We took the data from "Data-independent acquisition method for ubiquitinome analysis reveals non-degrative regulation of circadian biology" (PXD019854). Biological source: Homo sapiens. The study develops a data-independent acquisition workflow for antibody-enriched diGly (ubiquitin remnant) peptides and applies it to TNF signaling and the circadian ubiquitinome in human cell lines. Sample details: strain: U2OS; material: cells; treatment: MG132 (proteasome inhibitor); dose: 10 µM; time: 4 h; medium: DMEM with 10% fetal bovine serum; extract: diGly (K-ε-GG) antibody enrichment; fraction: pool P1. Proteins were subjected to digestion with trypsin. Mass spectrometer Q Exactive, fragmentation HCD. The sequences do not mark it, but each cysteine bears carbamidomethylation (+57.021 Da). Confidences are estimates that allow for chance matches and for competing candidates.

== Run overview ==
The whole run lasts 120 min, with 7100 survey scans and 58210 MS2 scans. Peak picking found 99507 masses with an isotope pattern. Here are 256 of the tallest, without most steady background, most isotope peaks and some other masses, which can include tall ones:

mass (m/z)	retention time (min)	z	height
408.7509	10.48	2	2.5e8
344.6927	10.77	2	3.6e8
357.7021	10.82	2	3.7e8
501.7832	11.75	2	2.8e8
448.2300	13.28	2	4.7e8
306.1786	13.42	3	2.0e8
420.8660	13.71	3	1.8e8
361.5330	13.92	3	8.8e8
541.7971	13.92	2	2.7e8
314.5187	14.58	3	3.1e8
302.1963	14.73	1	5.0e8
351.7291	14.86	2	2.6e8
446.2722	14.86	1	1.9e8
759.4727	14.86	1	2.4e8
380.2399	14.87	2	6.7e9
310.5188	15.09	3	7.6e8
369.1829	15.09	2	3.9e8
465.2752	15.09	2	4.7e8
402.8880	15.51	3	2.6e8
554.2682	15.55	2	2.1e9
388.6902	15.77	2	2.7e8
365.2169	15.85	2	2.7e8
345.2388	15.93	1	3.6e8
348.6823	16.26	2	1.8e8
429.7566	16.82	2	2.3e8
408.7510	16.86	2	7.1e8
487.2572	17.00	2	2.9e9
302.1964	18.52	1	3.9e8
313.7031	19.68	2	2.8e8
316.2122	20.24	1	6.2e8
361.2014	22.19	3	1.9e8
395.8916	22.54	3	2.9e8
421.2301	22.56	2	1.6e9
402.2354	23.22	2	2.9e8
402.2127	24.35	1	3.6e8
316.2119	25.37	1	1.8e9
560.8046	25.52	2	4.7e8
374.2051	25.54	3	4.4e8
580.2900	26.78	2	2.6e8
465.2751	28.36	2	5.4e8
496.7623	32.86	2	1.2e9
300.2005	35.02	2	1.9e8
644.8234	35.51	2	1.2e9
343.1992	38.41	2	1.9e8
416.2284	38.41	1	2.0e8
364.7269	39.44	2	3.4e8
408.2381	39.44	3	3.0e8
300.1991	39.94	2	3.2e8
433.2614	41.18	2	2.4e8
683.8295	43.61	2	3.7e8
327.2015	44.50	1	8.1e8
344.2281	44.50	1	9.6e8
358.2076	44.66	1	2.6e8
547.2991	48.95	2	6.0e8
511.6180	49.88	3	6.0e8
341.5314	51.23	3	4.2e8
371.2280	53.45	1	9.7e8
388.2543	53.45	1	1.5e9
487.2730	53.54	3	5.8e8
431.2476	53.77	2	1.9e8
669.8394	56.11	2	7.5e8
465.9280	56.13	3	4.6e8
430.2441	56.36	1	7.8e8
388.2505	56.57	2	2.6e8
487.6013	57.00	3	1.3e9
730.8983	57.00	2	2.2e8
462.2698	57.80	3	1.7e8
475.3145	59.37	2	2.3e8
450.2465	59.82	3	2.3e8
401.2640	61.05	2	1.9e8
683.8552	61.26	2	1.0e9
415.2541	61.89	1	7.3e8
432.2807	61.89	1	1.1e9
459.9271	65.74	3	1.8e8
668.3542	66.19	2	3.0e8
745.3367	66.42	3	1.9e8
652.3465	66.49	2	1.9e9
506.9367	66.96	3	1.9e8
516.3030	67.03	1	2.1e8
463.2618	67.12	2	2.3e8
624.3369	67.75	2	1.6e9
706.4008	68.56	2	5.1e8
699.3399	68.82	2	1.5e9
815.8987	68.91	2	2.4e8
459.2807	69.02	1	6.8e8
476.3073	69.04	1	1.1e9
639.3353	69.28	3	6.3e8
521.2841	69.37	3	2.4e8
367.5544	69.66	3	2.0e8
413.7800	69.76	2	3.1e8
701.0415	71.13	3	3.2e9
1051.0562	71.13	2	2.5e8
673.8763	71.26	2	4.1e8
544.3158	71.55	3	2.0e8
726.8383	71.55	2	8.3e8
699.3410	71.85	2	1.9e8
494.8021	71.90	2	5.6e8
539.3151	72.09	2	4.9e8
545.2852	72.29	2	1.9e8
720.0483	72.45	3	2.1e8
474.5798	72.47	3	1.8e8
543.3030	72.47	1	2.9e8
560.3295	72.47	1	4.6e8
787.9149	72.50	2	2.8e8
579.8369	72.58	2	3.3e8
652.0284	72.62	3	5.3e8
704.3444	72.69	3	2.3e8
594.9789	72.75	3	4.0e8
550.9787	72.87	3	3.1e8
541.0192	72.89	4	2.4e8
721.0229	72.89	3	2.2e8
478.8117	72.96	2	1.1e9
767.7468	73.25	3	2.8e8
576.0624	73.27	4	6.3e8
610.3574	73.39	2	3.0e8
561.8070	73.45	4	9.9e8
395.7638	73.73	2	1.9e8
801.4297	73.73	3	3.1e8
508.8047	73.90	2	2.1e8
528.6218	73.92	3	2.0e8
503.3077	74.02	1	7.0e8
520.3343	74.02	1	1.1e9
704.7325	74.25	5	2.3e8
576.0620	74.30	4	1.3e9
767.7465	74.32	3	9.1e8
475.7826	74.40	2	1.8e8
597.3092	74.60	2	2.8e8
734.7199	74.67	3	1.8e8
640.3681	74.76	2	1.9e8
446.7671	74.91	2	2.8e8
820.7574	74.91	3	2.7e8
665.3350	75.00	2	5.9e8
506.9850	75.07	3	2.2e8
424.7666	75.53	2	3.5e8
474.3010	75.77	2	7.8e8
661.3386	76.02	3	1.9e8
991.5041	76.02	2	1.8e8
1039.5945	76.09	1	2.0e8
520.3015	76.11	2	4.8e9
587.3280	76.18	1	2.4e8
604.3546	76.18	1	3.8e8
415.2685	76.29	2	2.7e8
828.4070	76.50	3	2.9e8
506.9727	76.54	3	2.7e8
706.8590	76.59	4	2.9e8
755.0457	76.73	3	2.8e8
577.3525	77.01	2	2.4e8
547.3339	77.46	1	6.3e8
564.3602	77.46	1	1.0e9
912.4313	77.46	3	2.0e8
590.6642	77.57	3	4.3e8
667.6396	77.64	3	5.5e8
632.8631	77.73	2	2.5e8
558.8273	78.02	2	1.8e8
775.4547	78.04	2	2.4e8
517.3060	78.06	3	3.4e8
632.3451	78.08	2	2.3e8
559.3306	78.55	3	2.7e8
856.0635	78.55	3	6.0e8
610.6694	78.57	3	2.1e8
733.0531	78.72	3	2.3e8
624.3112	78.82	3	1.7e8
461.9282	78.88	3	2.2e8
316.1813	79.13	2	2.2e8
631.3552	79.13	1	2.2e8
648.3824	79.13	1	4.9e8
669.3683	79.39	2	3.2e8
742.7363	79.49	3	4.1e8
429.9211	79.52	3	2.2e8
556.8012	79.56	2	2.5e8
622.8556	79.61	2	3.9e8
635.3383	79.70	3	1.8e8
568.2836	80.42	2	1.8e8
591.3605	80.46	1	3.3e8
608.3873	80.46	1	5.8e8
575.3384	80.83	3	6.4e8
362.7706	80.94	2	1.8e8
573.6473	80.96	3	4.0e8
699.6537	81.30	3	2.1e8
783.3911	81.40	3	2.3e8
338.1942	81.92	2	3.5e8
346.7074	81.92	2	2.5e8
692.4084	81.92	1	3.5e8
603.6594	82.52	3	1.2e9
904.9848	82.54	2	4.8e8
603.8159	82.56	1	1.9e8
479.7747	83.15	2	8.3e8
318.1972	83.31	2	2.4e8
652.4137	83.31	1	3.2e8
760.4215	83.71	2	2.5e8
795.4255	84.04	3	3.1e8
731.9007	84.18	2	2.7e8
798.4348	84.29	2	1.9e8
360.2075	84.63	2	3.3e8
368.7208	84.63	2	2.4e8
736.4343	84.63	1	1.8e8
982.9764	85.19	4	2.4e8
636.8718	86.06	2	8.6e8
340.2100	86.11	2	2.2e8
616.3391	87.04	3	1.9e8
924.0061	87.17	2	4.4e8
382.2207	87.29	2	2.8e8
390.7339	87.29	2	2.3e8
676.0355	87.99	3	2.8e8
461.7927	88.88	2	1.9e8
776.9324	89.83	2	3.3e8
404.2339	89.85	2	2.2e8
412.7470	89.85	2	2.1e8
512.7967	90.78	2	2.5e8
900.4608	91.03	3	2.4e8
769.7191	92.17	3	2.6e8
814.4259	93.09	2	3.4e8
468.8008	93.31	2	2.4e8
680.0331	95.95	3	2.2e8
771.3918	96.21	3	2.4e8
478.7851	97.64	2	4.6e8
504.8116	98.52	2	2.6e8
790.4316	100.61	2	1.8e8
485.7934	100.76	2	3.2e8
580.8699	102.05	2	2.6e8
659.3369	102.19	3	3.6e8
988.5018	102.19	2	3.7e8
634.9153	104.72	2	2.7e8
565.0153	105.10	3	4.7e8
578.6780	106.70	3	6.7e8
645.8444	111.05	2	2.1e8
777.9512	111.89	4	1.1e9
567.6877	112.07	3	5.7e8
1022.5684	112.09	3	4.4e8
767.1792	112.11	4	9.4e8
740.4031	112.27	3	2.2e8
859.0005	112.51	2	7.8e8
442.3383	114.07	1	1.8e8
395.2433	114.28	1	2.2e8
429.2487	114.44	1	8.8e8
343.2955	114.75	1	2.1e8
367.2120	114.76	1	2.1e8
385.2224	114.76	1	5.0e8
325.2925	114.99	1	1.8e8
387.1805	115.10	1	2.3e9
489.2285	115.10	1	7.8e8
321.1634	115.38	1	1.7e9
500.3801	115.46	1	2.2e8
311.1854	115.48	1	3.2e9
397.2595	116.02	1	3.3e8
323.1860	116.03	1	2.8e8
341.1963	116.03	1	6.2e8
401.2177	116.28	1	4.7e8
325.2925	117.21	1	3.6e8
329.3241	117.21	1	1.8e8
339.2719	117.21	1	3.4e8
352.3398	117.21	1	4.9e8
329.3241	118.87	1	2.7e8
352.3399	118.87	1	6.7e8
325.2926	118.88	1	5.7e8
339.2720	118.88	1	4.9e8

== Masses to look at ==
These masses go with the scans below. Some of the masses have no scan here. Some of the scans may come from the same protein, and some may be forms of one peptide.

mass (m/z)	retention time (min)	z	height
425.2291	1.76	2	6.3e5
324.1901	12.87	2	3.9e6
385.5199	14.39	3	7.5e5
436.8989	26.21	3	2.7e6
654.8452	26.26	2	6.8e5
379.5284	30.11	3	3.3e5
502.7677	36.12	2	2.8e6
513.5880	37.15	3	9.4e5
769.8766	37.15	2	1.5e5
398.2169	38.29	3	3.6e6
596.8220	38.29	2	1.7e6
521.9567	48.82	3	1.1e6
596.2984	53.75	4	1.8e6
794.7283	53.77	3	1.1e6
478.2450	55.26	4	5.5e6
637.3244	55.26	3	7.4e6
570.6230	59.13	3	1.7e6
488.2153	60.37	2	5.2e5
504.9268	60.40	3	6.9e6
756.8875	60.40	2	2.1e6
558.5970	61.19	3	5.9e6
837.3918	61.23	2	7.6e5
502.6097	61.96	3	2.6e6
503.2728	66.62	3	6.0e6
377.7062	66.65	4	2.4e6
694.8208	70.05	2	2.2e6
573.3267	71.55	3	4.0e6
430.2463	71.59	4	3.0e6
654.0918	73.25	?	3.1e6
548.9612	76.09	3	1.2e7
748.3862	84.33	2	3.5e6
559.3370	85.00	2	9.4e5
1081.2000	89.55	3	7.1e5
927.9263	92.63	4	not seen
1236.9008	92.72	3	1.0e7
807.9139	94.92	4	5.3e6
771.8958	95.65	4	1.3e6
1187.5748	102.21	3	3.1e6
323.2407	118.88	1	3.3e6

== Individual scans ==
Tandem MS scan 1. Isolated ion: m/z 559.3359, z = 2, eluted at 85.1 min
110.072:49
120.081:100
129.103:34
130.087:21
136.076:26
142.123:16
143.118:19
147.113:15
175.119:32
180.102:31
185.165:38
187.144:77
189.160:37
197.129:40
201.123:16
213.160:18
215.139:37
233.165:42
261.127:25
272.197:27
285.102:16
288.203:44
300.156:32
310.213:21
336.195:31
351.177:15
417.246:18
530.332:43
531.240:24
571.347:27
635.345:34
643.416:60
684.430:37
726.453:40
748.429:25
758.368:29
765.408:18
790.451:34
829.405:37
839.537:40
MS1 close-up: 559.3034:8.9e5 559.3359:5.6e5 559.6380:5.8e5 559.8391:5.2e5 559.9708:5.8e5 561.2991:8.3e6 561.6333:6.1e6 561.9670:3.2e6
Top hit: LTLM(+15.99)LLELR
Certainty: confident
Matched peaks: 175.119 [y1] | 187.144 [a2] | 197.129 [b2-18] | 215.139 [b2] | 288.203 [y2] | 310.213 [b3-18] | 417.246 [y3] | 530.332 [y4] | 643.416 [y5] | 726.453 [y6-64] | 790.451 [y6] | 839.537 [y7-64]

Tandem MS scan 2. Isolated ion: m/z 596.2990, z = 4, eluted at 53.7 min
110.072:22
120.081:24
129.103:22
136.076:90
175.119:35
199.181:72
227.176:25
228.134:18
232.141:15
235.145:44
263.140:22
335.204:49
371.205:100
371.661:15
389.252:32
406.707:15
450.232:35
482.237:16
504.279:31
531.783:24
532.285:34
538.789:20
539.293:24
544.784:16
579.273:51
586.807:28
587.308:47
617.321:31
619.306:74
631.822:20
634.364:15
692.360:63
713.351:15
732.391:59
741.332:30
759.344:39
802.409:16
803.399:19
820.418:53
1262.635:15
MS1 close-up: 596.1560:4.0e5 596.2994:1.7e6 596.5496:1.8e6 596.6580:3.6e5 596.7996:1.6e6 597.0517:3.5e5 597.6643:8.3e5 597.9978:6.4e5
Top hit: YTHAANTVVYSSNK(+114.04)IDDTIR
Certainty: probable
Matched peaks: 110.072 [imm. H] | 136.076 [imm. Y] | 175.119 [y1] | 371.661 [b7-17(2+)] | 389.252 [y3] | 504.279 [y4] | 544.784 [y8(2+)] | 619.306 [y5] | 631.822 [y10(2+)] | 713.351 [y11(2+)] | 732.391 [y6] | 741.332 [b7-18] | 759.344 [b7] | 1262.635 [y10]

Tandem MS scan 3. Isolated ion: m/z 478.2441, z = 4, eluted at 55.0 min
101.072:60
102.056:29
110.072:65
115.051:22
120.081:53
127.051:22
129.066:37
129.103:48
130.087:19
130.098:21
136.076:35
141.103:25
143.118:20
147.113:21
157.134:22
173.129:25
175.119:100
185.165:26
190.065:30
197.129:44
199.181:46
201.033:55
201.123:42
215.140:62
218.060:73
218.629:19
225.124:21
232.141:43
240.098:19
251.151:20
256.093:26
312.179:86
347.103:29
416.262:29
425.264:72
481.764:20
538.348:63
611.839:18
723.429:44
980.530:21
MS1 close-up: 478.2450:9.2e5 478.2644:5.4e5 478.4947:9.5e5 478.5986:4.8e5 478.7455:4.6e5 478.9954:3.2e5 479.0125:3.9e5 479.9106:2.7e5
Top hit: GCEIDLK(+114.04)EQGQLLHR
Certainty: confident
Matched peaks: 101.072 [imm. Q] | 102.056 [imm. E] | 110.072 [imm. H] | 175.119 [y1] | 190.065 [a2] | 218.060 [b2] | 251.151 [int LH] | 312.179 [y2] | 347.103 [b3] | 425.264 [y3] | 481.764 [y8-18(2+)] | 538.348 [y4] | 611.839 [y9(2+)] | 723.429 [y6] | 980.530 [y8]

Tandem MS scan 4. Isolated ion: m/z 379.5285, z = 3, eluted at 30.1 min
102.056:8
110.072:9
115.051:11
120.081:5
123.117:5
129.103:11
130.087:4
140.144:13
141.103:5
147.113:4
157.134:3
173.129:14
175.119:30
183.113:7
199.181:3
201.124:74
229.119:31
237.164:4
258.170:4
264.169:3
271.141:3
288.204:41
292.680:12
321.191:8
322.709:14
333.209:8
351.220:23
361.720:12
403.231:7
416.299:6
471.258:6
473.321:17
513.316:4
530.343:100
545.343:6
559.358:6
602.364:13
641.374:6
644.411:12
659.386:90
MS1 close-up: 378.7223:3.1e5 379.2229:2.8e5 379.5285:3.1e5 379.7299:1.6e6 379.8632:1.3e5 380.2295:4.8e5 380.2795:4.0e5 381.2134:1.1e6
Top hit: unassigned

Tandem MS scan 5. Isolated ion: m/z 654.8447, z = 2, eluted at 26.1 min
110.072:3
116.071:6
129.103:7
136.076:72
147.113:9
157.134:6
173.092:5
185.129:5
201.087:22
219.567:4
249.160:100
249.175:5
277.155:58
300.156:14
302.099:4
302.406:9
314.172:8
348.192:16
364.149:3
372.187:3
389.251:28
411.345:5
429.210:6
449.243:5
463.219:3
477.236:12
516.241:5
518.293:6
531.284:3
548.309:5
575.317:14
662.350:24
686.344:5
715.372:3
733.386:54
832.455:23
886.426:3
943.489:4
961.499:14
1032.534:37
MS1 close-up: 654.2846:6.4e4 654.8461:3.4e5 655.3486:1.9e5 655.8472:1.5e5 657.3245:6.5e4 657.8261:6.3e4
Top hit: YLAEVASGEK(+114.04)K
Certainty: confident
Matched peaks: 129.103 [y1-18] | 136.076 [imm. Y] | 147.113 [y1] | 157.134 [int LA-28] | 173.092 [int AE-28] | 185.129 [int LA] | 201.087 [int AE] | 249.160 [a2] | 277.155 [b2] | 300.156 [int AEV] | 314.172 [int LAE] | 348.192 [b3] | 372.187 [int EK(+114.04)] | 389.251 [y2] | 429.210 [int GEK(+114.04)] | 449.243 [a4] | 477.236 [b4] | 516.241 [int SGEK(+114.04)] | 518.293 [y3] | 575.317 [y4] | 662.350 [y5] | 715.372 [y6-18] | 733.386 [y6] | 832.455 [y7] | 943.489 [y8-18] | 961.499 [y8] | 1032.534 [y9]

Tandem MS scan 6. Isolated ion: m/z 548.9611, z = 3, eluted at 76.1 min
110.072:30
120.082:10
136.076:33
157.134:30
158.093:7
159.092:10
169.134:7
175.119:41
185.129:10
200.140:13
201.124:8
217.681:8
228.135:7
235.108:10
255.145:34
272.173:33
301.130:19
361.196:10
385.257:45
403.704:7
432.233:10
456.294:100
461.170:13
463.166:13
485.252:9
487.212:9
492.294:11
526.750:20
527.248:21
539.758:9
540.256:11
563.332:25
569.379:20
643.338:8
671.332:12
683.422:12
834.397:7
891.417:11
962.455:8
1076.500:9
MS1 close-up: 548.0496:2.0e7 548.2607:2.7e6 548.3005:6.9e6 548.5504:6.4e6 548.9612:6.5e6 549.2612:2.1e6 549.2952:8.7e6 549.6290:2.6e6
Top hit: ALYHWYGANLALPR
Certainty: confident
Matched peaks: 110.072 [imm. H] | 136.076 [imm. Y] | 157.134 [a2] | 158.093 [y1-17] | 159.092 [imm. W] | 175.119 [y1] | 185.129 [b2] | 200.140 [int NL-28] | 228.135 [int NL] | 255.145 [y2-17] | 272.173 [y2] | 301.130 [int YH] | 385.257 [y3] | 456.294 [y4] | 485.252 [b4] | 487.212 [int YHW] | 569.379 [y5] | 643.338 [a5] | 671.332 [b5] | 683.422 [y6] | 834.397 [b6] | 891.417 [b7] | 962.455 [b8] | 1076.500 [b9]

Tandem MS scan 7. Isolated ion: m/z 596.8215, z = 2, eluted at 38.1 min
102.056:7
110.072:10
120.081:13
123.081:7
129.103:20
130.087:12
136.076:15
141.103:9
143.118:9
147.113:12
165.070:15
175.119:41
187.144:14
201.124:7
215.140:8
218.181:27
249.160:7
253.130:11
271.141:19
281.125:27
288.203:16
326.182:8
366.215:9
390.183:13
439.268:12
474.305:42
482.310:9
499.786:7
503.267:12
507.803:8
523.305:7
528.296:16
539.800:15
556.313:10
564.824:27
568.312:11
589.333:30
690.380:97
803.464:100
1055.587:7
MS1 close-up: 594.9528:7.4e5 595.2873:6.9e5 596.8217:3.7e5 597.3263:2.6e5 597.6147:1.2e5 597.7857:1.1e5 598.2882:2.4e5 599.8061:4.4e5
Top hit: M(+15.99)K(+114.04)LTDSVLR
Certainty: confident
Matched peaks: 175.119 [y1] | 187.144 [int LT-28] | 215.140 [int LT] | 288.203 [y2] | 326.182 [b2-64] | 390.183 [b2] | 439.268 [b3-64] | 474.305 [y4] | 503.267 [b3] | 523.305 [y8(2+)] | 564.824 [precursor-64(2+)] | 589.333 [y5] | 690.380 [y6] | 803.464 [y7]

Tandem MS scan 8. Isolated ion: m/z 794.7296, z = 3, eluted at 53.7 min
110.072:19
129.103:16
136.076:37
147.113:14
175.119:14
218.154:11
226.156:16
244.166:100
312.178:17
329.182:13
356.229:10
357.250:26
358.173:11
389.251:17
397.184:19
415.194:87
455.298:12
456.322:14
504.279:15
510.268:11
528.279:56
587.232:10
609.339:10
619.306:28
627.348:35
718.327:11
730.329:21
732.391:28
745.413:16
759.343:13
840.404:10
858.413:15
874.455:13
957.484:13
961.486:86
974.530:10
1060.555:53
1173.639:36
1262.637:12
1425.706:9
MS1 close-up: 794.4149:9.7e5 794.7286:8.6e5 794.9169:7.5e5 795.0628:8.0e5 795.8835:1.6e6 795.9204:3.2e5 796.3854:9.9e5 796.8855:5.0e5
Same neutral mass as scan 2, in a different charge state and at about the same time. The peaks in common include scan 2's b7, y1, y3, y4, y5, y6 and y10.
Top hit: YTHAANTVVYSSNK(+114.04)IDDTIR
Certainty: confident
Matched peaks: 110.072 [imm. H] | 136.076 [imm. Y] | 175.119 [y1] | 358.173 [int AANT] | 389.251 [y3] | 504.279 [y4] | 619.306 [y5] | 732.391 [y6] | 759.343 [b7] | 840.404 [b8-18] | 858.413 [b8] | 957.484 [b9] | 974.530 [y7] | 1262.637 [y10] | 1425.706 [y11]

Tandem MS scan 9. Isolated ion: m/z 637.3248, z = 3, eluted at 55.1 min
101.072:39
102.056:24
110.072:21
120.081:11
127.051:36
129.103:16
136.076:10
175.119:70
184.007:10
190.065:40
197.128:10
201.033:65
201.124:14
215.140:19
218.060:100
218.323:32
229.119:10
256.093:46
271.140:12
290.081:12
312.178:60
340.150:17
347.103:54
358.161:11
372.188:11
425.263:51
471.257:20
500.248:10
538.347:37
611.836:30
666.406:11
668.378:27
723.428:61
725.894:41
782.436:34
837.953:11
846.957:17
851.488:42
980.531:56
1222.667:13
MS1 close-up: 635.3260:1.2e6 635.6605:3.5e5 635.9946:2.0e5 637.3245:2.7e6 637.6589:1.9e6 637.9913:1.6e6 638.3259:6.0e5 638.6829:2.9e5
The same neutral mass as scan 3, in a different charge state and at about the same time. Shared peaks include that scan's b3, y1, y2, y3, y4, y6, y8 and y9(2+).
Top hit: GCEIDLK(+114.04)EQGQLLHR
Certainty: confident
Matched peaks: 101.072 [imm. Q] | 102.056 [imm. E] | 110.072 [imm. H] | 175.119 [y1] | 190.065 [a2] | 201.124 [int ID-28] | 218.060 [b2] | 229.119 [int ID] | 290.081 [int CE] | 312.178 [y2] | 340.150 [int EID-18] | 347.103 [b3] | 358.161 [int EID] | 372.188 [int K(+114.04)E] | 425.263 [y3] | 471.257 [int DLK(+114.04)] | 500.248 [int K(+114.04)EQ] | 538.347 [y4] | 611.836 [y9(2+)] | 666.406 [y5] | 668.378 [y10(2+)] | 723.428 [y6] | 725.894 [y11(2+)] | 782.436 [y12(2+)] | 837.953 [y13-18(2+)] | 846.957 [y13(2+)] | 851.488 [y7] | 980.531 [y8] | 1222.667 [y9]

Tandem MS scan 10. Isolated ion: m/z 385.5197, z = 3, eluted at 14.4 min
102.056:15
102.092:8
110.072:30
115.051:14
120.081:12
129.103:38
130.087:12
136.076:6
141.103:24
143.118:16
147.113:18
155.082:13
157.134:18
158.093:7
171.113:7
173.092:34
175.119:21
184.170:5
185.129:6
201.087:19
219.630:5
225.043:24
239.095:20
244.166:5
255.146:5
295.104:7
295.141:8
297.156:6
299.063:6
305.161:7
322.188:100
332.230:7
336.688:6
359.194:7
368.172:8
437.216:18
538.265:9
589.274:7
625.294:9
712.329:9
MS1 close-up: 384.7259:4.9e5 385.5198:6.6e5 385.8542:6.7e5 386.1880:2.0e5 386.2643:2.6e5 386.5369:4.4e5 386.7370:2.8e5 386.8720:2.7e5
Top hit: AEK(+114.04)SSTDFR
Certainty: confident
Matched peaks: 102.056 [imm. E] | 120.081 [imm. F] | 158.093 [y1-17] | 173.092 [a2] | 175.119 [y1] | 201.087 [b2] | 305.161 [y2-17] | 322.188 [y2] | 437.216 [y3] | 538.265 [y4] | 625.294 [y5] | 712.329 [y6]

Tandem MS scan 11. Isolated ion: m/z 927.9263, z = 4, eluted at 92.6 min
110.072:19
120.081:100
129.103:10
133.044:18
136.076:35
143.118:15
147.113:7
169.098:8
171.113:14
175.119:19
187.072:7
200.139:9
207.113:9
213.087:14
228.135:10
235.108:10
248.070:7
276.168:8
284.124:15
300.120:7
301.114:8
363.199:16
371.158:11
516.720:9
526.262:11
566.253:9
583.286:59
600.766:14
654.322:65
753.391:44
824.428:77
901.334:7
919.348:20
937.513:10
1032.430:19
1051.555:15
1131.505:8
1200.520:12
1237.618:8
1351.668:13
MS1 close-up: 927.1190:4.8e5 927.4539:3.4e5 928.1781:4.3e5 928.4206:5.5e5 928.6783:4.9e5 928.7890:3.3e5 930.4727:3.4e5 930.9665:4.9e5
Top hit: IGESEDCAGIVSFLCSPDASYVNGENIAVAGYSTR
Certainty: probable
Matched peaks: 120.081 [imm. F] | 133.044 [imm. C(cam)] | 136.076 [imm. Y] | 143.118 [a2] | 171.113 [b2] | 175.119 [y1] | 187.072 [int GE] | 200.139 [int NI-28] | 207.113 [int SF-28] | 213.087 [int PD] | 228.135 [int NI] | 235.108 [int SF] | 248.070 [int CS] | 276.168 [y2] | 284.124 [int PDA] | 300.120 [int SPD] | 301.114 [int NGE] | 363.199 [y3] | 371.158 [int SPDA] | 526.262 [y4] | 566.253 [y5-17] | 583.286 [y5] | 654.322 [y6] | 753.391 [y7] | 824.428 [y8] | 901.334 [b9-18] | 919.348 [b9] | 937.513 [y9] | 1032.430 [b10] | 1051.555 [y10] | 1131.505 [b11] | 1200.520 [b12-18] | 1237.618 [y12] | 1351.668 [y13]

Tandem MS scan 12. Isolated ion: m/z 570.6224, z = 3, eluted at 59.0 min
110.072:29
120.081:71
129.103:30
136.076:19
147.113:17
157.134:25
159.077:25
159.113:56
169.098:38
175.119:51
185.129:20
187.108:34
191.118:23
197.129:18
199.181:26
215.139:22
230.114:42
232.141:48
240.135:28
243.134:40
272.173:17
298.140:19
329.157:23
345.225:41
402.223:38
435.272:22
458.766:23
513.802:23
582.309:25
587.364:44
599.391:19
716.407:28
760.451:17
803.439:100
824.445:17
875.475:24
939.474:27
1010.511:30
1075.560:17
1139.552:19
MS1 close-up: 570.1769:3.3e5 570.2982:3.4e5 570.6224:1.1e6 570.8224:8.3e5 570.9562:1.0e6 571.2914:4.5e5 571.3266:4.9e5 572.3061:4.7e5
Top hit: VSAALEEADK(+114.04)M(+15.99)FLR
Certainty: confident
Matched peaks: 120.081 [imm. F] | 159.113 [a2] | 169.098 [b2-18] | 175.119 [y1] | 187.108 [b2] | 230.114 [int SAA] | 240.135 [b3-18] | 435.272 [y3] | 582.309 [y4] | 760.451 [y5-64] | 824.445 [y5] | 875.475 [y6-64] | 939.474 [y6] | 1010.511 [y7] | 1075.560 [y8-64] | 1139.552 [y8]

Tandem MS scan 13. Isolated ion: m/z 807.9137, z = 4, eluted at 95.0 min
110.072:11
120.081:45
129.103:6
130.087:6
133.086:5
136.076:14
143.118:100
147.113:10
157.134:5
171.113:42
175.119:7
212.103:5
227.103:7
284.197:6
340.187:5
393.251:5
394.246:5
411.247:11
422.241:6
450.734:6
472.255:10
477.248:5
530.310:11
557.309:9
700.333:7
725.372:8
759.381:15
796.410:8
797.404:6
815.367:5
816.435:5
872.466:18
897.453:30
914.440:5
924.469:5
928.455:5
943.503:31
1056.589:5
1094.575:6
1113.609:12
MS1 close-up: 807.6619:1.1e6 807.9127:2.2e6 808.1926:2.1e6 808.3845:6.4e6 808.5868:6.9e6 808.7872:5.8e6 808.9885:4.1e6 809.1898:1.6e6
Top hit: VPVPNEACAYLFTPEWLQGINKDRPTGR
Certainty: possible
Matched peaks: 120.081 [imm. F] | 136.076 [imm. Y] | 175.119 [y1] | 393.251 [b4] | 472.255 [y8(2+)] | 557.309 [y10(2+)] | 943.503 [y8] | 1056.589 [y9] | 1113.609 [y10]

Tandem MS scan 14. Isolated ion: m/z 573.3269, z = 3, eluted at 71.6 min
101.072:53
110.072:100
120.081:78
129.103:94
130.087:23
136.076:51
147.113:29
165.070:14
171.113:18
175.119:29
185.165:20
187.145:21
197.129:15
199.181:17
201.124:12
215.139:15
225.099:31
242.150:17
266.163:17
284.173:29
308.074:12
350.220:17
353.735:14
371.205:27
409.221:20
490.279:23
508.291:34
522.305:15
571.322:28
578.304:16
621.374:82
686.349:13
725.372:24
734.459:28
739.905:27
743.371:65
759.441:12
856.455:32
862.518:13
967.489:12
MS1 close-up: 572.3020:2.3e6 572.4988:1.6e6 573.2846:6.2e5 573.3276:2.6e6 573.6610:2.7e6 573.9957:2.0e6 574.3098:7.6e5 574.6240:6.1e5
Top hit: LVHSALIQLGDSLSHK
Certainty: confident
Matched peaks: 101.072 [imm. Q] | 110.072 [imm. H] | 129.103 [y1-18] | 130.087 [y1-17] | 147.113 [y1] | 171.113 [int LG] | 185.165 [a2] | 201.124 [int SL] | 225.099 [int HS] | 242.150 [int IQ] | 266.163 [y2-18] | 284.173 [y2] | 350.220 [b3] | 371.205 [y3] | 409.221 [int HSAL] | 490.279 [b5-18] | 508.291 [b5] | 571.322 [y5] | 621.374 [b6] | 686.349 [y6] | 734.459 [b7] | 743.371 [y7] | 856.455 [y8] | 862.518 [b8] | 967.489 [y9-17]

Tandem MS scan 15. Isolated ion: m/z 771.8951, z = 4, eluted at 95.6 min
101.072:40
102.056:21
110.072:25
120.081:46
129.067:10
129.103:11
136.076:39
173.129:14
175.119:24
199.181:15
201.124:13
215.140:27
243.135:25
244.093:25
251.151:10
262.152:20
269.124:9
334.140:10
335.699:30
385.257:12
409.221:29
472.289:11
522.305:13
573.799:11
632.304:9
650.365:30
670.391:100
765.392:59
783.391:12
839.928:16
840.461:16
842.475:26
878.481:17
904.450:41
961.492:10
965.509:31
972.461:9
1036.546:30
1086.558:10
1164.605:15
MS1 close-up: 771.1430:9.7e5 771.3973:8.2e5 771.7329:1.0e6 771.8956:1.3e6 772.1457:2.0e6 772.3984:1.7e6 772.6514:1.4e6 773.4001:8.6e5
Top hit: LETADK(+114.04)QSVHIVENEIQASIDQIFSR
Certainty: confident
Matched peaks: 101.072 [imm. Q] | 102.056 [imm. E] | 110.072 [imm. H] | 120.081 [imm. F] | 173.129 [int SI-28] | 175.119 [y1] | 201.124 [int SI] | 215.140 [a2] | 243.135 [b2] | 244.093 [int EN] | 251.151 [int HI] | 262.152 [y2] | 409.221 [y3] | 522.305 [y4] | 573.799 [y10-18(2+)] | 650.365 [y5] | 765.392 [y6] | 839.928 [b14(2+)] | 878.481 [y7] | 904.450 [b15(2+)] | 965.509 [y8] | 1036.546 [y9] | 1164.605 [y10]
Probably mixed in: GAGSYTIM(+15.99)VLFADQATPTSPIR, charge 3, m/z 771.39; its peaks: 129.067 [b2] | 385.257 [y3] | 472.289 [y4] | 670.391 [y6] | 842.475 [y8]

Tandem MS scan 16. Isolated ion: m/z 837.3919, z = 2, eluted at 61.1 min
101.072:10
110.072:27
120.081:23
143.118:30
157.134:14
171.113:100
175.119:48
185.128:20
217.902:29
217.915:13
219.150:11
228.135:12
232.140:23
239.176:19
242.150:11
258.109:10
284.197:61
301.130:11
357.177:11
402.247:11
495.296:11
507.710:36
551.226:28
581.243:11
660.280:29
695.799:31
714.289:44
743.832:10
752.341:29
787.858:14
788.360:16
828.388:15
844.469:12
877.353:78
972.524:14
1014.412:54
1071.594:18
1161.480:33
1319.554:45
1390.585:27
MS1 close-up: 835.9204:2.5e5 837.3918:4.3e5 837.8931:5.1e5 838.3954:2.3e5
Top hit: VALAGTFHYYSCER
Certainty: confident
Matched peaks: 110.072 [imm. H] | 120.081 [imm. F] | 143.118 [a2] | 157.134 [int AL-28] | 171.113 [b2] | 175.119 [y1] | 185.128 [int AL] | 242.150 [int LAG] | 284.197 [b3] | 301.130 [int HY] | 495.296 [b6-18] | 507.710 [y7(2+)] | 551.226 [y4] | 581.243 [y8(2+)] | 660.280 [y10(2+)] | 695.799 [y11(2+)] | 714.289 [y5] | 743.832 [y12-17(2+)] | 752.341 [y12(2+)] | 787.858 [y13(2+)] | 788.360 [y13(2+)+i] | 828.388 [precursor-18(2+)] | 877.353 [y6] | 1014.412 [y7] | 1161.480 [y8] | 1319.554 [y10] | 1390.585 [y11]

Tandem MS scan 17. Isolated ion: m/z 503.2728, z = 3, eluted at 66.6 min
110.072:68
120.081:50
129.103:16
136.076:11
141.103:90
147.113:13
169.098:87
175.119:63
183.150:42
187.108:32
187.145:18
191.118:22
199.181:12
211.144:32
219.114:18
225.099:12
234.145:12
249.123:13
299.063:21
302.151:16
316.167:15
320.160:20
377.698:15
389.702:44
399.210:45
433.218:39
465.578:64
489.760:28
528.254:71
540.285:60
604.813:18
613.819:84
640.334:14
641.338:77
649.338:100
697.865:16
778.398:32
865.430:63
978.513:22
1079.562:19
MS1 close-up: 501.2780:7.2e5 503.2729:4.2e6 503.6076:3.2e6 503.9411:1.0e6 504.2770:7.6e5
Top hit: LPAFTLSHLESHR
Certainty: confident
Matched peaks: 110.072 [imm. H] | 120.081 [imm. F] | 141.103 [int PA-28] | 169.098 [int PA] | 175.119 [y1] | 183.150 [a2] | 191.118 [int AF-28] | 211.144 [b2] | 219.114 [int AF] | 225.099 [int SH] | 249.123 [int FT] | 302.151 [int AFT-18] | 316.167 [int PAF] | 320.160 [int AFT] | 389.702 [y6(2+)] | 399.210 [y3] | 433.218 [y7(2+)] | 465.578 [y12(3+)] | 489.760 [y8(2+)] | 528.254 [y4] | 540.285 [y9(2+)] | 604.813 [y10-18(2+)] | 613.819 [y10(2+)] | 640.334 [y11-18(2+)] | 641.338 [y5] | 649.338 [y11(2+)] | 697.865 [y12(2+)] | 778.398 [y6] | 865.430 [y7] | 978.513 [y8] | 1079.562 [y9]

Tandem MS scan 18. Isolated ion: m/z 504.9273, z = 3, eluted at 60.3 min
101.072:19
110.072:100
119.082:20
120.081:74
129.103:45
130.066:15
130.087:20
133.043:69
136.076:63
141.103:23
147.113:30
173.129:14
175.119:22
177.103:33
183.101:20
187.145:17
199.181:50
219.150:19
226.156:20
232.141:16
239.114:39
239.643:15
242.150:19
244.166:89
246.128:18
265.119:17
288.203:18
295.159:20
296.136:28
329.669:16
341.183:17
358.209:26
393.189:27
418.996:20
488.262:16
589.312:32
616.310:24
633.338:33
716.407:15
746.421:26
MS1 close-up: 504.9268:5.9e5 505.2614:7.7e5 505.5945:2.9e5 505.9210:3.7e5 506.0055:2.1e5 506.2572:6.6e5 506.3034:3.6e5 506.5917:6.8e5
Top hit: HTGPITCLQFNPK
Certainty: confident
Matched peaks: 101.072 [imm. Q] | 110.072 [imm. H] | 120.081 [imm. F] | 129.103 [y1-18] | 130.087 [y1-17] | 133.043 [imm. C(cam)] | 147.113 [y1] | 226.156 [y2-18] | 239.114 [b2] | 242.150 [int LQ] | 244.166 [y2] | 295.159 [b6-18(2+)] | 296.136 [b3] | 341.183 [y3-17] | 358.209 [y3] | 393.189 [b4] | 488.262 [b5-18] | 589.312 [b6-18] | 616.310 [y5-17] | 633.338 [y5] | 746.421 [y6]

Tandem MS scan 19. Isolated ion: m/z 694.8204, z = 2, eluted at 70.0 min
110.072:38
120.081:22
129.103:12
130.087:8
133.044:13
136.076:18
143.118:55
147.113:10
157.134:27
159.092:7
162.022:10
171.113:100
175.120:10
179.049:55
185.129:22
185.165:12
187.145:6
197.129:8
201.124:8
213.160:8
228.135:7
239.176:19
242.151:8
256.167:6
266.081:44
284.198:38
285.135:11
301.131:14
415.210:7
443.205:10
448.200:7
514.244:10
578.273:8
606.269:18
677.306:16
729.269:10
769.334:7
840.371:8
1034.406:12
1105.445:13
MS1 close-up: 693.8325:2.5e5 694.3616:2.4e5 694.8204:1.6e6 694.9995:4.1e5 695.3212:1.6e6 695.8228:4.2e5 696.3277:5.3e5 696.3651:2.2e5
Against scan 16, the neutral mass is about 285.14 Da lighter. Shared peaks include that scan's b2 and b3. Moved by the same mass: scan 16's y4 to 266.081 (y2 here), y7 to 729.269 (y5 here), y10 to 1034.406 (y8 here), y11 to 1105.445 (y9 here).
Top hit: VALAGTFHYYSC
Certainty: confident
Matched peaks: 110.072 [imm. H] | 120.081 [imm. F] | 133.044 [imm. C(cam)] | 136.076 [imm. Y] | 143.118 [a2] | 157.134 [int AL-28] | 171.113 [b2] | 179.049 [y1] | 185.129 [int AL] | 242.151 [int LAG] | 256.167 [int ALA] | 266.081 [y2] | 284.198 [b3] | 285.135 [int FH] | 301.131 [int HY] | 443.205 [int GTFH] | 448.200 [int FHY] | 729.269 [y5] | 1034.406 [y8] | 1105.445 [y9]

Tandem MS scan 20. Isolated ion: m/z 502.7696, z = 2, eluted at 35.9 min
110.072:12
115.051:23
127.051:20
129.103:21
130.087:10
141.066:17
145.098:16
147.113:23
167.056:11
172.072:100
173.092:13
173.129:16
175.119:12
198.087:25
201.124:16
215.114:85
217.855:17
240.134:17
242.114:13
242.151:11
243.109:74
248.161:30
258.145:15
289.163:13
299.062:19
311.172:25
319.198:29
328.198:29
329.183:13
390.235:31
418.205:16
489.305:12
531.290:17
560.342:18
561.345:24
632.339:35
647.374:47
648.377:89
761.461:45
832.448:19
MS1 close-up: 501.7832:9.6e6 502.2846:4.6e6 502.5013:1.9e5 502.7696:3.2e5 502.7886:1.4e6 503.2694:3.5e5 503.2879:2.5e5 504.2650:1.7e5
Top hit: ATSLTLEGGR
Certainty: probable
Matched peaks: 145.098 [a2] | 173.092 [b2] | 175.119 [y1] | 215.114 [y2-17] | 242.114 [b3-18] | 289.163 [y3] | 418.205 [y4] | 531.290 [y5] | 632.339 [y6] | 832.448 [y8]
Probably mixed in: GGGALSAVAATK, charge 2, m/z 501.78; its peaks: 115.051 [b2] | 147.113 [y1] | 172.072 [b3] | 243.109 [b4] | 248.161 [y2] | 319.198 [y3] | 390.235 [y4] | 489.305 [y5] | 560.342 [y6] | 647.374 [y7]

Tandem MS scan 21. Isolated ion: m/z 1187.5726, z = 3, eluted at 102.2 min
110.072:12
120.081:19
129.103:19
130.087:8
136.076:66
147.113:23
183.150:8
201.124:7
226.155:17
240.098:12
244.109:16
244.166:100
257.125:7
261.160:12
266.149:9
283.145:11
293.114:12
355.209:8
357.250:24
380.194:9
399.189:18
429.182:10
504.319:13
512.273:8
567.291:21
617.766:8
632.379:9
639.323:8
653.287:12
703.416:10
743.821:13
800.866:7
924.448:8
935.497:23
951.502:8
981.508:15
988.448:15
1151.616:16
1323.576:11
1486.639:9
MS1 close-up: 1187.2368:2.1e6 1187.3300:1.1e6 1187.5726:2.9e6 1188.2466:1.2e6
Top hit: ELHPDEIDTDSAYILFYEQQGIDYAQFLPK at M+2
Certainty: likely
Matched peaks: 110.072 [imm. H] | 120.081 [imm. F] | 129.103 [y1-18] | 130.087 [y1-17] | 136.076 [imm. Y] | 147.113 [y1] | 226.155 [y2-18] | 244.166 [y2] | 257.125 [int QQ] | 261.160 [int LF] | 293.114 [int YE] | 357.250 [y3] | 380.194 [b3] | 504.319 [y4] | 617.766 [b11-18(2+)] | 632.379 [y5] | 653.287 [b12-18(2+)] | 703.416 [y6] | 743.821 [b13(2+)] | 981.508 [y8] | 1151.616 [y10] | 1323.576 [b12] | 1486.639 [b13]

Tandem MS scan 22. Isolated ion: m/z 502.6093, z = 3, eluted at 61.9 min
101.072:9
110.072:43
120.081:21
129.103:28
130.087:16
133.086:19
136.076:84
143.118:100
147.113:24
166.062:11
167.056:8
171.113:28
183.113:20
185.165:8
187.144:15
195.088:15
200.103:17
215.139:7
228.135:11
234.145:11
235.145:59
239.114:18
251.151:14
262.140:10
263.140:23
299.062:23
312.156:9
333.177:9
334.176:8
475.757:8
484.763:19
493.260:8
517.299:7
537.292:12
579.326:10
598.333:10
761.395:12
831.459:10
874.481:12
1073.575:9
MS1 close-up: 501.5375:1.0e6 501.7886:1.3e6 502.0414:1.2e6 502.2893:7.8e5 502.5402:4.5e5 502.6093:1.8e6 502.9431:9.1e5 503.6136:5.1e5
Top hit: AVYVAQLYHQVSK
Certainty: confident
Matched peaks: 101.072 [imm. Q] | 110.072 [imm. H] | 129.103 [y1-18] | 130.087 [y1-17] | 136.076 [imm. Y] | 143.118 [a2] | 147.113 [y1] | 171.113 [b2] | 200.103 [int AQ] | 228.135 [int QV] | 234.145 [y2] | 235.145 [int VY-28] | 263.140 [int VY] | 334.176 [b3] | 493.260 [y8-17(2+)] | 537.292 [y9(2+)] | 598.333 [y5] | 761.395 [y6] | 874.481 [y7] | 1073.575 [y9]

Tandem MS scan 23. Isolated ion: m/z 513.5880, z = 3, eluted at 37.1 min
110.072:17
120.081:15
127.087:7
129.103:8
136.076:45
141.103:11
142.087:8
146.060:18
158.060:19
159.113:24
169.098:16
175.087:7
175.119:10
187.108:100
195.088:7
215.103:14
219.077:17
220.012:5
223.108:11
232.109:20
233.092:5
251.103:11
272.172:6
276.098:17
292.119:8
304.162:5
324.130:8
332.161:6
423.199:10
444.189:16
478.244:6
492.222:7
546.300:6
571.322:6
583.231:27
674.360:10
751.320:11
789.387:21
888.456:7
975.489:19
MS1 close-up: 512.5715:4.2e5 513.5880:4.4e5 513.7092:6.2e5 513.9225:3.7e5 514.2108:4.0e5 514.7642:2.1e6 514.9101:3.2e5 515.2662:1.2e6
Top hit: DVYSVSVDQK(+114.04)ER
Certainty: confident
Matched peaks: 136.076 [imm. Y] | 175.119 [y1] | 187.108 [a2] | 215.103 [b2] | 223.108 [int YS-28] | 233.092 [int YS-18] | 251.103 [int YS] | 304.162 [y2] | 546.300 [y3] | 674.360 [y4] | 789.387 [y5] | 888.456 [y6] | 975.489 [y7]

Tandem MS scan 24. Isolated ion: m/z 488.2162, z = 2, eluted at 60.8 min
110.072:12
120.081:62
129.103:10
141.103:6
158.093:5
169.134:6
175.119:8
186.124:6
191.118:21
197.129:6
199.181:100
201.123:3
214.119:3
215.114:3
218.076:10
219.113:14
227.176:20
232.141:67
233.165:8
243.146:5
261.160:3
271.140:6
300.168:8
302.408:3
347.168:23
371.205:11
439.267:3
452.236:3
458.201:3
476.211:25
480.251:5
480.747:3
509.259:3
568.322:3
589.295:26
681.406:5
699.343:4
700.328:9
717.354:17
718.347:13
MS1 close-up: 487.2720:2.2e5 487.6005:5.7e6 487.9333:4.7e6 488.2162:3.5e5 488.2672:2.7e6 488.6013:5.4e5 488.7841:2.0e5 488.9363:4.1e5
Top hit: no peptide assigned

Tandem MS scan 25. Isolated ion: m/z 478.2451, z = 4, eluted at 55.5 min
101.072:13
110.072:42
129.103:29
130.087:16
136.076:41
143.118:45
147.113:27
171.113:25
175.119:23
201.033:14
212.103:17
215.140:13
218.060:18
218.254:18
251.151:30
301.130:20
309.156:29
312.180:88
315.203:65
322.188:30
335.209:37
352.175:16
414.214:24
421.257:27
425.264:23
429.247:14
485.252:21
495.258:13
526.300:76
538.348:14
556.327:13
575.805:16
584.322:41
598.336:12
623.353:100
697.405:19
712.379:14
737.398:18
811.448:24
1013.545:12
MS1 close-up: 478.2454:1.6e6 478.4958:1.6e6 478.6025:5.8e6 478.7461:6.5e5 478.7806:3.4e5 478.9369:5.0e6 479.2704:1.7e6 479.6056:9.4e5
Same neutral mass as scan 9, in a different charge state and at about the same time. The peaks in common include scan 9's b2, y1, y2, y3 and y4.
Top hit: GCEIDLK(+114.04)EQGQLLHR
Certainty: probable
Matched peaks: 101.072 [imm. Q] | 110.072 [imm. H] | 175.119 [y1] | 218.060 [b2] | 312.180 [y2] | 425.264 [y3] | 538.348 [y4]
Probably mixed in: VAIHYINPPNPAK, charge 3, m/z 478.60; its peaks: 147.113 [y1] | 171.113 [b2] | 315.203 [y3] | 421.257 [b4] | 429.247 [y4] | 526.300 [y5] | 584.322 [b5] | 623.353 [y6] | 697.405 [b6] | 737.398 [y7] | 811.448 [b7] | 1013.545 [y9]

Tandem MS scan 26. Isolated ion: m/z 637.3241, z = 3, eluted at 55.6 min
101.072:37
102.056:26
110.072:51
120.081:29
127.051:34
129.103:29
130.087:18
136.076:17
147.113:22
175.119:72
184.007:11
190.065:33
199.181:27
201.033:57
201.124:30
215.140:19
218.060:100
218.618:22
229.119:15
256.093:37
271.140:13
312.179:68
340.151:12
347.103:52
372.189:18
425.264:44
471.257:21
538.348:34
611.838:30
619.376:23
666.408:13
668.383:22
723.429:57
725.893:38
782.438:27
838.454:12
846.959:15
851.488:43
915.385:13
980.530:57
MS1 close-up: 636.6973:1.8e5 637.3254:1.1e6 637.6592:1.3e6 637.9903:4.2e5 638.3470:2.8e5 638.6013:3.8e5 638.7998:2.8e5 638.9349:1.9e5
Same neutral mass as scan 25, in a different charge state and at about the same time. Recurring here: scan 25's b2, y1, y2, y3 and y4.
Top hit: GCEIDLK(+114.04)EQGQLLHR
Certainty: confident
Matched peaks: 101.072 [imm. Q] | 102.056 [imm. E] | 110.072 [imm. H] | 175.119 [y1] | 190.065 [a2] | 201.124 [int ID-28] | 218.060 [b2] | 229.119 [int ID] | 312.179 [y2] | 347.103 [b3] | 372.189 [int K(+114.04)E] | 425.264 [y3] | 471.257 [int DLK(+114.04)] | 538.348 [y4] | 611.838 [y9(2+)] | 666.408 [y5] | 668.383 [y10(2+)] | 723.429 [y6] | 725.893 [y11(2+)] | 782.438 [y12(2+)] | 846.959 [y13(2+)] | 851.488 [y7] | 980.530 [y8]

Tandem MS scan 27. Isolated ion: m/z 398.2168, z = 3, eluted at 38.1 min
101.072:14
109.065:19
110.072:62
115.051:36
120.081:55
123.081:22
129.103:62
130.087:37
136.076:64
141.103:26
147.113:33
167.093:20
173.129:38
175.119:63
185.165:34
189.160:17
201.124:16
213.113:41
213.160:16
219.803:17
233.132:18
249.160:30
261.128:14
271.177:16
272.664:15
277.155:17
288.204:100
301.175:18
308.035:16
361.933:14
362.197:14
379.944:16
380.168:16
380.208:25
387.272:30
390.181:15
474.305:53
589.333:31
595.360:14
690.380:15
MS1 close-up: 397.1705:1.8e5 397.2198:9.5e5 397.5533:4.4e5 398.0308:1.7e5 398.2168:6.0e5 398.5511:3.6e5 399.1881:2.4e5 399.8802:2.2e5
Same neutral mass as scan 7, at another charge and at about the same time. Shared peaks include that scan's b2, y1, y2, y4, y5 and y6.
Top hit: M(+15.99)K(+114.04)LTDSVLR
Certainty: confident
Matched peaks: 175.119 [y1] | 271.177 [y2-17] | 288.204 [y2] | 387.272 [y3] | 390.181 [b2] | 474.305 [y4] | 589.333 [y5] | 690.380 [y6]

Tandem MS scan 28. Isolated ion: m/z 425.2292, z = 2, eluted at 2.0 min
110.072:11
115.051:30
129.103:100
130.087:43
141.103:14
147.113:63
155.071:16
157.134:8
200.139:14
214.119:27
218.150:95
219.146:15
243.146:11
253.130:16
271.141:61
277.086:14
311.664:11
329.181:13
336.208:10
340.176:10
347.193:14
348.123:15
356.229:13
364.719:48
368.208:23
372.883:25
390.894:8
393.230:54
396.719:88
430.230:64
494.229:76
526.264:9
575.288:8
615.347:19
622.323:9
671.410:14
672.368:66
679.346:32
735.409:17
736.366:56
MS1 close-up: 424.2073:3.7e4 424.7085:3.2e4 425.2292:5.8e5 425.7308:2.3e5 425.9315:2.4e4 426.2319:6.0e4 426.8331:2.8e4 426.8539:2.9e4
Top hit: no confident match

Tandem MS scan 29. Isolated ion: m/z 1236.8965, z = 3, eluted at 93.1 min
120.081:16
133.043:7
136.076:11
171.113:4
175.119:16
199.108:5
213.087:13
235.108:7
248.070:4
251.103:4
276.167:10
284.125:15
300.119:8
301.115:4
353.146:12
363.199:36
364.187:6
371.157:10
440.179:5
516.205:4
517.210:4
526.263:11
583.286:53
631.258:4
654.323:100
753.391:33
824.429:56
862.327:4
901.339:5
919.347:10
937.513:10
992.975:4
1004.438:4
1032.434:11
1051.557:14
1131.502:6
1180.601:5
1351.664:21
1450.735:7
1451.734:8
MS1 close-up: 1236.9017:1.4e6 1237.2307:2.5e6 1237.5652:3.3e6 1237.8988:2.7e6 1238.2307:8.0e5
Same neutral mass as scan 11, in a different charge state. Recurring here: scan 11's y4, y5, y6, y7, y8, y9, y10 and y13.
Top hit: IGESEDCAGIVSFLCSPDASYVNGENIAVAGYSTR
Certainty: confident
Matched peaks: 120.081 [imm. F] | 133.043 [imm. C(cam)] | 136.076 [imm. Y] | 171.113 [b2] | 175.119 [y1] | 213.087 [int PD] | 235.108 [int SF] | 248.070 [int CS] | 251.103 [int SY] | 276.167 [y2] | 284.125 [int PDA] | 300.119 [int SPD] | 301.115 [int NGE] | 363.199 [y3] | 371.157 [int SPDA] | 526.263 [y4] | 583.286 [y5] | 631.258 [b6] | 654.323 [y6] | 753.391 [y7] | 824.429 [y8] | 862.327 [b8] | 901.339 [b9-18] | 919.347 [b9] | 937.513 [y9] | 1004.438 [a10] | 1032.434 [b10] | 1051.557 [y10] | 1131.502 [b11] | 1180.601 [y11] | 1351.664 [y13] | 1450.735 [y14] | 1451.734 [y14+i]

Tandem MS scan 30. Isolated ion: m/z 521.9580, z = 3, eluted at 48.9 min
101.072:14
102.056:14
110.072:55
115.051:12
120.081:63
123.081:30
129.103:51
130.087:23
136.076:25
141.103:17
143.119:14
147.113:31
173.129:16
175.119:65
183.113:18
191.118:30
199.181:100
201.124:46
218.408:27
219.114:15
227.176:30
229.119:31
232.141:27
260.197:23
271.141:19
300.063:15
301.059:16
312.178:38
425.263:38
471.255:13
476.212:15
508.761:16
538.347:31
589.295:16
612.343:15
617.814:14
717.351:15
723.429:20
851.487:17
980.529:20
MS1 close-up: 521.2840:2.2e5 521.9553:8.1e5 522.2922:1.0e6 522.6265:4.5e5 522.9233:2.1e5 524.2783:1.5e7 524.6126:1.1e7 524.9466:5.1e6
Against scan 3, the neutral mass is about 346.10 Da lighter. Recurring here: scan 3's y1, y2, y3, y4, y6 and y8.
Top hit: IDLK(+114.04)EQGQLLHR
Certainty: confident
Matched peaks: 101.072 [imm. Q] | 102.056 [imm. E] | 110.072 [imm. H] | 175.119 [y1] | 201.124 [a2] | 229.119 [b2] | 312.178 [y2] | 425.263 [y3] | 471.255 [int DLK(+114.04)] | 538.347 [y4] | 723.429 [y6] | 851.487 [y7] | 980.529 [y8]

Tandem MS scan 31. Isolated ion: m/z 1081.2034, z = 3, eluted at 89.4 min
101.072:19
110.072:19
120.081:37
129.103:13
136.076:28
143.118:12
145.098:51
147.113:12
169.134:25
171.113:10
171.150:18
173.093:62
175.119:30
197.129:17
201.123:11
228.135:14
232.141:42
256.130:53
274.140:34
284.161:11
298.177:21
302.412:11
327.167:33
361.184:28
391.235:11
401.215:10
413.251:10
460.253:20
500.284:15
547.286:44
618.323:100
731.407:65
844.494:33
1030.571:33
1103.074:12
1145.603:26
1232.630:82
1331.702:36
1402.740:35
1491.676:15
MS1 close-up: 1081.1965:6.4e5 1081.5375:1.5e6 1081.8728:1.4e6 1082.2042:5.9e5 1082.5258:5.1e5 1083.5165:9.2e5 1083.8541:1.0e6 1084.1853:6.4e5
Top hit: TATAN(+0.98)GFQM(+15.99)VTSGVQSK(+114.04)AVSDWLIASVEGR
Certainty: possible
Lower-ranked matches: TATANGFQM(+15.99)VTSGVQSK(+114.04)AVSDWLIASVEGR at M+1 [possible]
Matched peaks under the best match: 101.072 [imm. Q] | 120.081 [imm. F] | 143.118 [int AV-28] | 145.098 [a2] | 171.113 [int AV] | 173.093 [b2] | 175.119 [y1] | 201.123 [int VT] | 228.135 [int VQ] | 232.141 [y2] | 256.130 [b3-18] | 274.140 [b3] | 327.167 [b4-18] | 361.184 [y3] | 401.215 [int SK(+114.04)A] | 413.251 [int K(+114.04)AV] | 460.253 [y4] | 500.284 [int SK(+114.04)AV] | 547.286 [y5] | 618.323 [y6] | 731.407 [y7] | 844.494 [y8] | 1030.571 [y9] | 1145.603 [y10] | 1232.630 [y11] | 1331.702 [y12] | 1402.740 [y13]

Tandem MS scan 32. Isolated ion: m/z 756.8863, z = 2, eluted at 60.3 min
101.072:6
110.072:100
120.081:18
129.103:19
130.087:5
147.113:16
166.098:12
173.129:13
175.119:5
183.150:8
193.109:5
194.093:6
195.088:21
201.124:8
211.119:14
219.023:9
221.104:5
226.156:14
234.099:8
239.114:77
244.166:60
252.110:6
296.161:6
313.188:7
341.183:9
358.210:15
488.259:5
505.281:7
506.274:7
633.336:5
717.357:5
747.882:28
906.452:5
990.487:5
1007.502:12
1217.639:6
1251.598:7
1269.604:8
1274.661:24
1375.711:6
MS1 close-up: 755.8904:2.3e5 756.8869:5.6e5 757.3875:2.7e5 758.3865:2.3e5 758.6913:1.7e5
Same neutral mass as scan 18, at another charge and at about the same time. The peaks in common include that scan's b2, y1, y2, y3 and y5.
Top hit: HTGPITCLQFNPK
Certainty: confident
Matched peaks: 101.072 [imm. Q] | 110.072 [imm. H] | 120.081 [imm. F] | 129.103 [y1-18] | 130.087 [y1-17] | 147.113 [y1] | 211.119 [a2] | 221.104 [b2-18] | 226.156 [y2-18] | 239.114 [b2] | 244.166 [y2] | 341.183 [y3-17] | 358.210 [y3] | 488.259 [b5-18] | 505.281 [y4] | 506.274 [b5] | 633.336 [y5] | 747.882 [precursor-18(2+)] | 906.452 [y7] | 990.487 [b9-18] | 1007.502 [y8] | 1217.639 [y10] | 1251.598 [b11-18] | 1269.604 [b11] | 1274.661 [y11] | 1375.711 [y12]

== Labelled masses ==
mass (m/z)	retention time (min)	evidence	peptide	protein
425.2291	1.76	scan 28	not assigned	-
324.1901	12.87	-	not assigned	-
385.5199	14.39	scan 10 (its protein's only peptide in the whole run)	AEK(+114.04)SSTDFR	REV1 (rests on one peptide)
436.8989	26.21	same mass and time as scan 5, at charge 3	YLAEVASGEK(+114.04)K	YWHAH
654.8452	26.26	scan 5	YLAEVASGEK(+114.04)K	YWHAH
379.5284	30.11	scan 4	not assigned	-
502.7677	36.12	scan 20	ATSLTLEGGR	USP32
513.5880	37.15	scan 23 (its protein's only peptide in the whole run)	DVYSVSVDQK(+114.04)ER	DPCD (rests on one peptide)
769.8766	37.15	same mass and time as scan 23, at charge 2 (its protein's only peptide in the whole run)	DVYSVSVDQK(+114.04)ER	DPCD (rests on one peptide)
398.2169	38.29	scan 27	M(+15.99)K(+114.04)LTDSVLR	WDR82
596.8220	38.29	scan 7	M(+15.99)K(+114.04)LTDSVLR	WDR82
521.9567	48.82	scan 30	IDLK(+114.04)EQGQLLHR	ARHGEF40
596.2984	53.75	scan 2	YTHAANTVVYSSNK(+114.04)IDDTIR	WDR82
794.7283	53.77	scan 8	YTHAANTVVYSSNK(+114.04)IDDTIR	WDR82
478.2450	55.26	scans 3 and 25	GCEIDLK(+114.04)EQGQLLHR	ARHGEF40
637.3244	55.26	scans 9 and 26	GCEIDLK(+114.04)EQGQLLHR	ARHGEF40
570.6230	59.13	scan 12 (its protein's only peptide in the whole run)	VSAALEEADK(+114.04)M(+15.99)FLR	EID1 (rests on one peptide)
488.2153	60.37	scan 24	not assigned	-
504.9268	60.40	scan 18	HTGPITCLQFNPK	WDR82
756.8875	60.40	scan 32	HTGPITCLQFNPK	WDR82
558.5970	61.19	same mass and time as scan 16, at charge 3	VALAGTFHYYSCER	NSDHL
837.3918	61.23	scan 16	VALAGTFHYYSCER	NSDHL
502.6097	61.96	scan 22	AVYVAQLYHQVSK	SPC24
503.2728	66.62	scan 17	LPAFTLSHLESHR	NCLN
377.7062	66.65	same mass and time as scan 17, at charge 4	LPAFTLSHLESHR	NCLN
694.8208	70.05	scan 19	VALAGTFHYYSC	NSDHL
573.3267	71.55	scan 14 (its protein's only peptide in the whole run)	LVHSALIQLGDSLSHK	DYNC2I1 (rests on one peptide)
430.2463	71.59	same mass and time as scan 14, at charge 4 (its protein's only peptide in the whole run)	LVHSALIQLGDSLSHK	DYNC2I1 (rests on one peptide)
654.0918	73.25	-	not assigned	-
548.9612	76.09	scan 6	ALYHWYGANLALPR	USP32
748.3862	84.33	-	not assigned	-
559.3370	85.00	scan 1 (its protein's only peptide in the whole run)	LTLM(+15.99)LLELR	PCNT (rests on one peptide)
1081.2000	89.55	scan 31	TATAN(+0.98)GFQM(+15.99)VTSGVQSK(+114.04)AVSDWLIASVEGR (only a guess)	NCLN, if the peptide is right
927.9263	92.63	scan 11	IGESEDCAGIVSFLCSPDASYVNGENIAVAGYSTR	DHRS2
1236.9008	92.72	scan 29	IGESEDCAGIVSFLCSPDASYVNGENIAVAGYSTR	DHRS2
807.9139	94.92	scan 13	VPVPNEACAYLFTPEWLQGINKDRPTGR (uncertain)	ARHGEF40, if the peptide is right
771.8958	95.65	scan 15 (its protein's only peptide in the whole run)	LETADK(+114.04)QSVHIVENEIQASIDQIFSR	GOSR2 (rests on one peptide)
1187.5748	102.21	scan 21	ELHPDEIDTDSAYILFYEQQGIDYAQFLPK at M+2 (uncertain)	USP32 (or a close relative), if the peptide is right
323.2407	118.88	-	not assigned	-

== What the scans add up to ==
- Scans 2, 7, 8, 18, 27 and 32: 3 peptides of WD repeat-containing protein 82 (WDR82, Q6UXN9). These scans cover residues 1-9, 71-90 and 281-293 of its 313 residues.
- Scans 3, 9, 25, 26 and 30: 2 peptides of Rho guanine nucleotide exchange factor 40 (ARHGEF40, Q8TER5). These scans cover residues 1261-1275 of its 1519 residues. Scan 13 may belong here too.
- Scans 6 and 20: 2 peptides of Ubiquitin carboxyl-terminal hydrolase 32 (USP32, Q8NFA0). These scans cover residues 537-546 and 569-582 of its 1604 residues. Scan 21 may belong here too.
- Scans 16 and 19: 2 peptides of Sterol-4-alpha-carboxylate 3-dehydrogenase, decarboxylating (NSDHL, Q15738). These scans cover residues 329-342 of its 373 residues.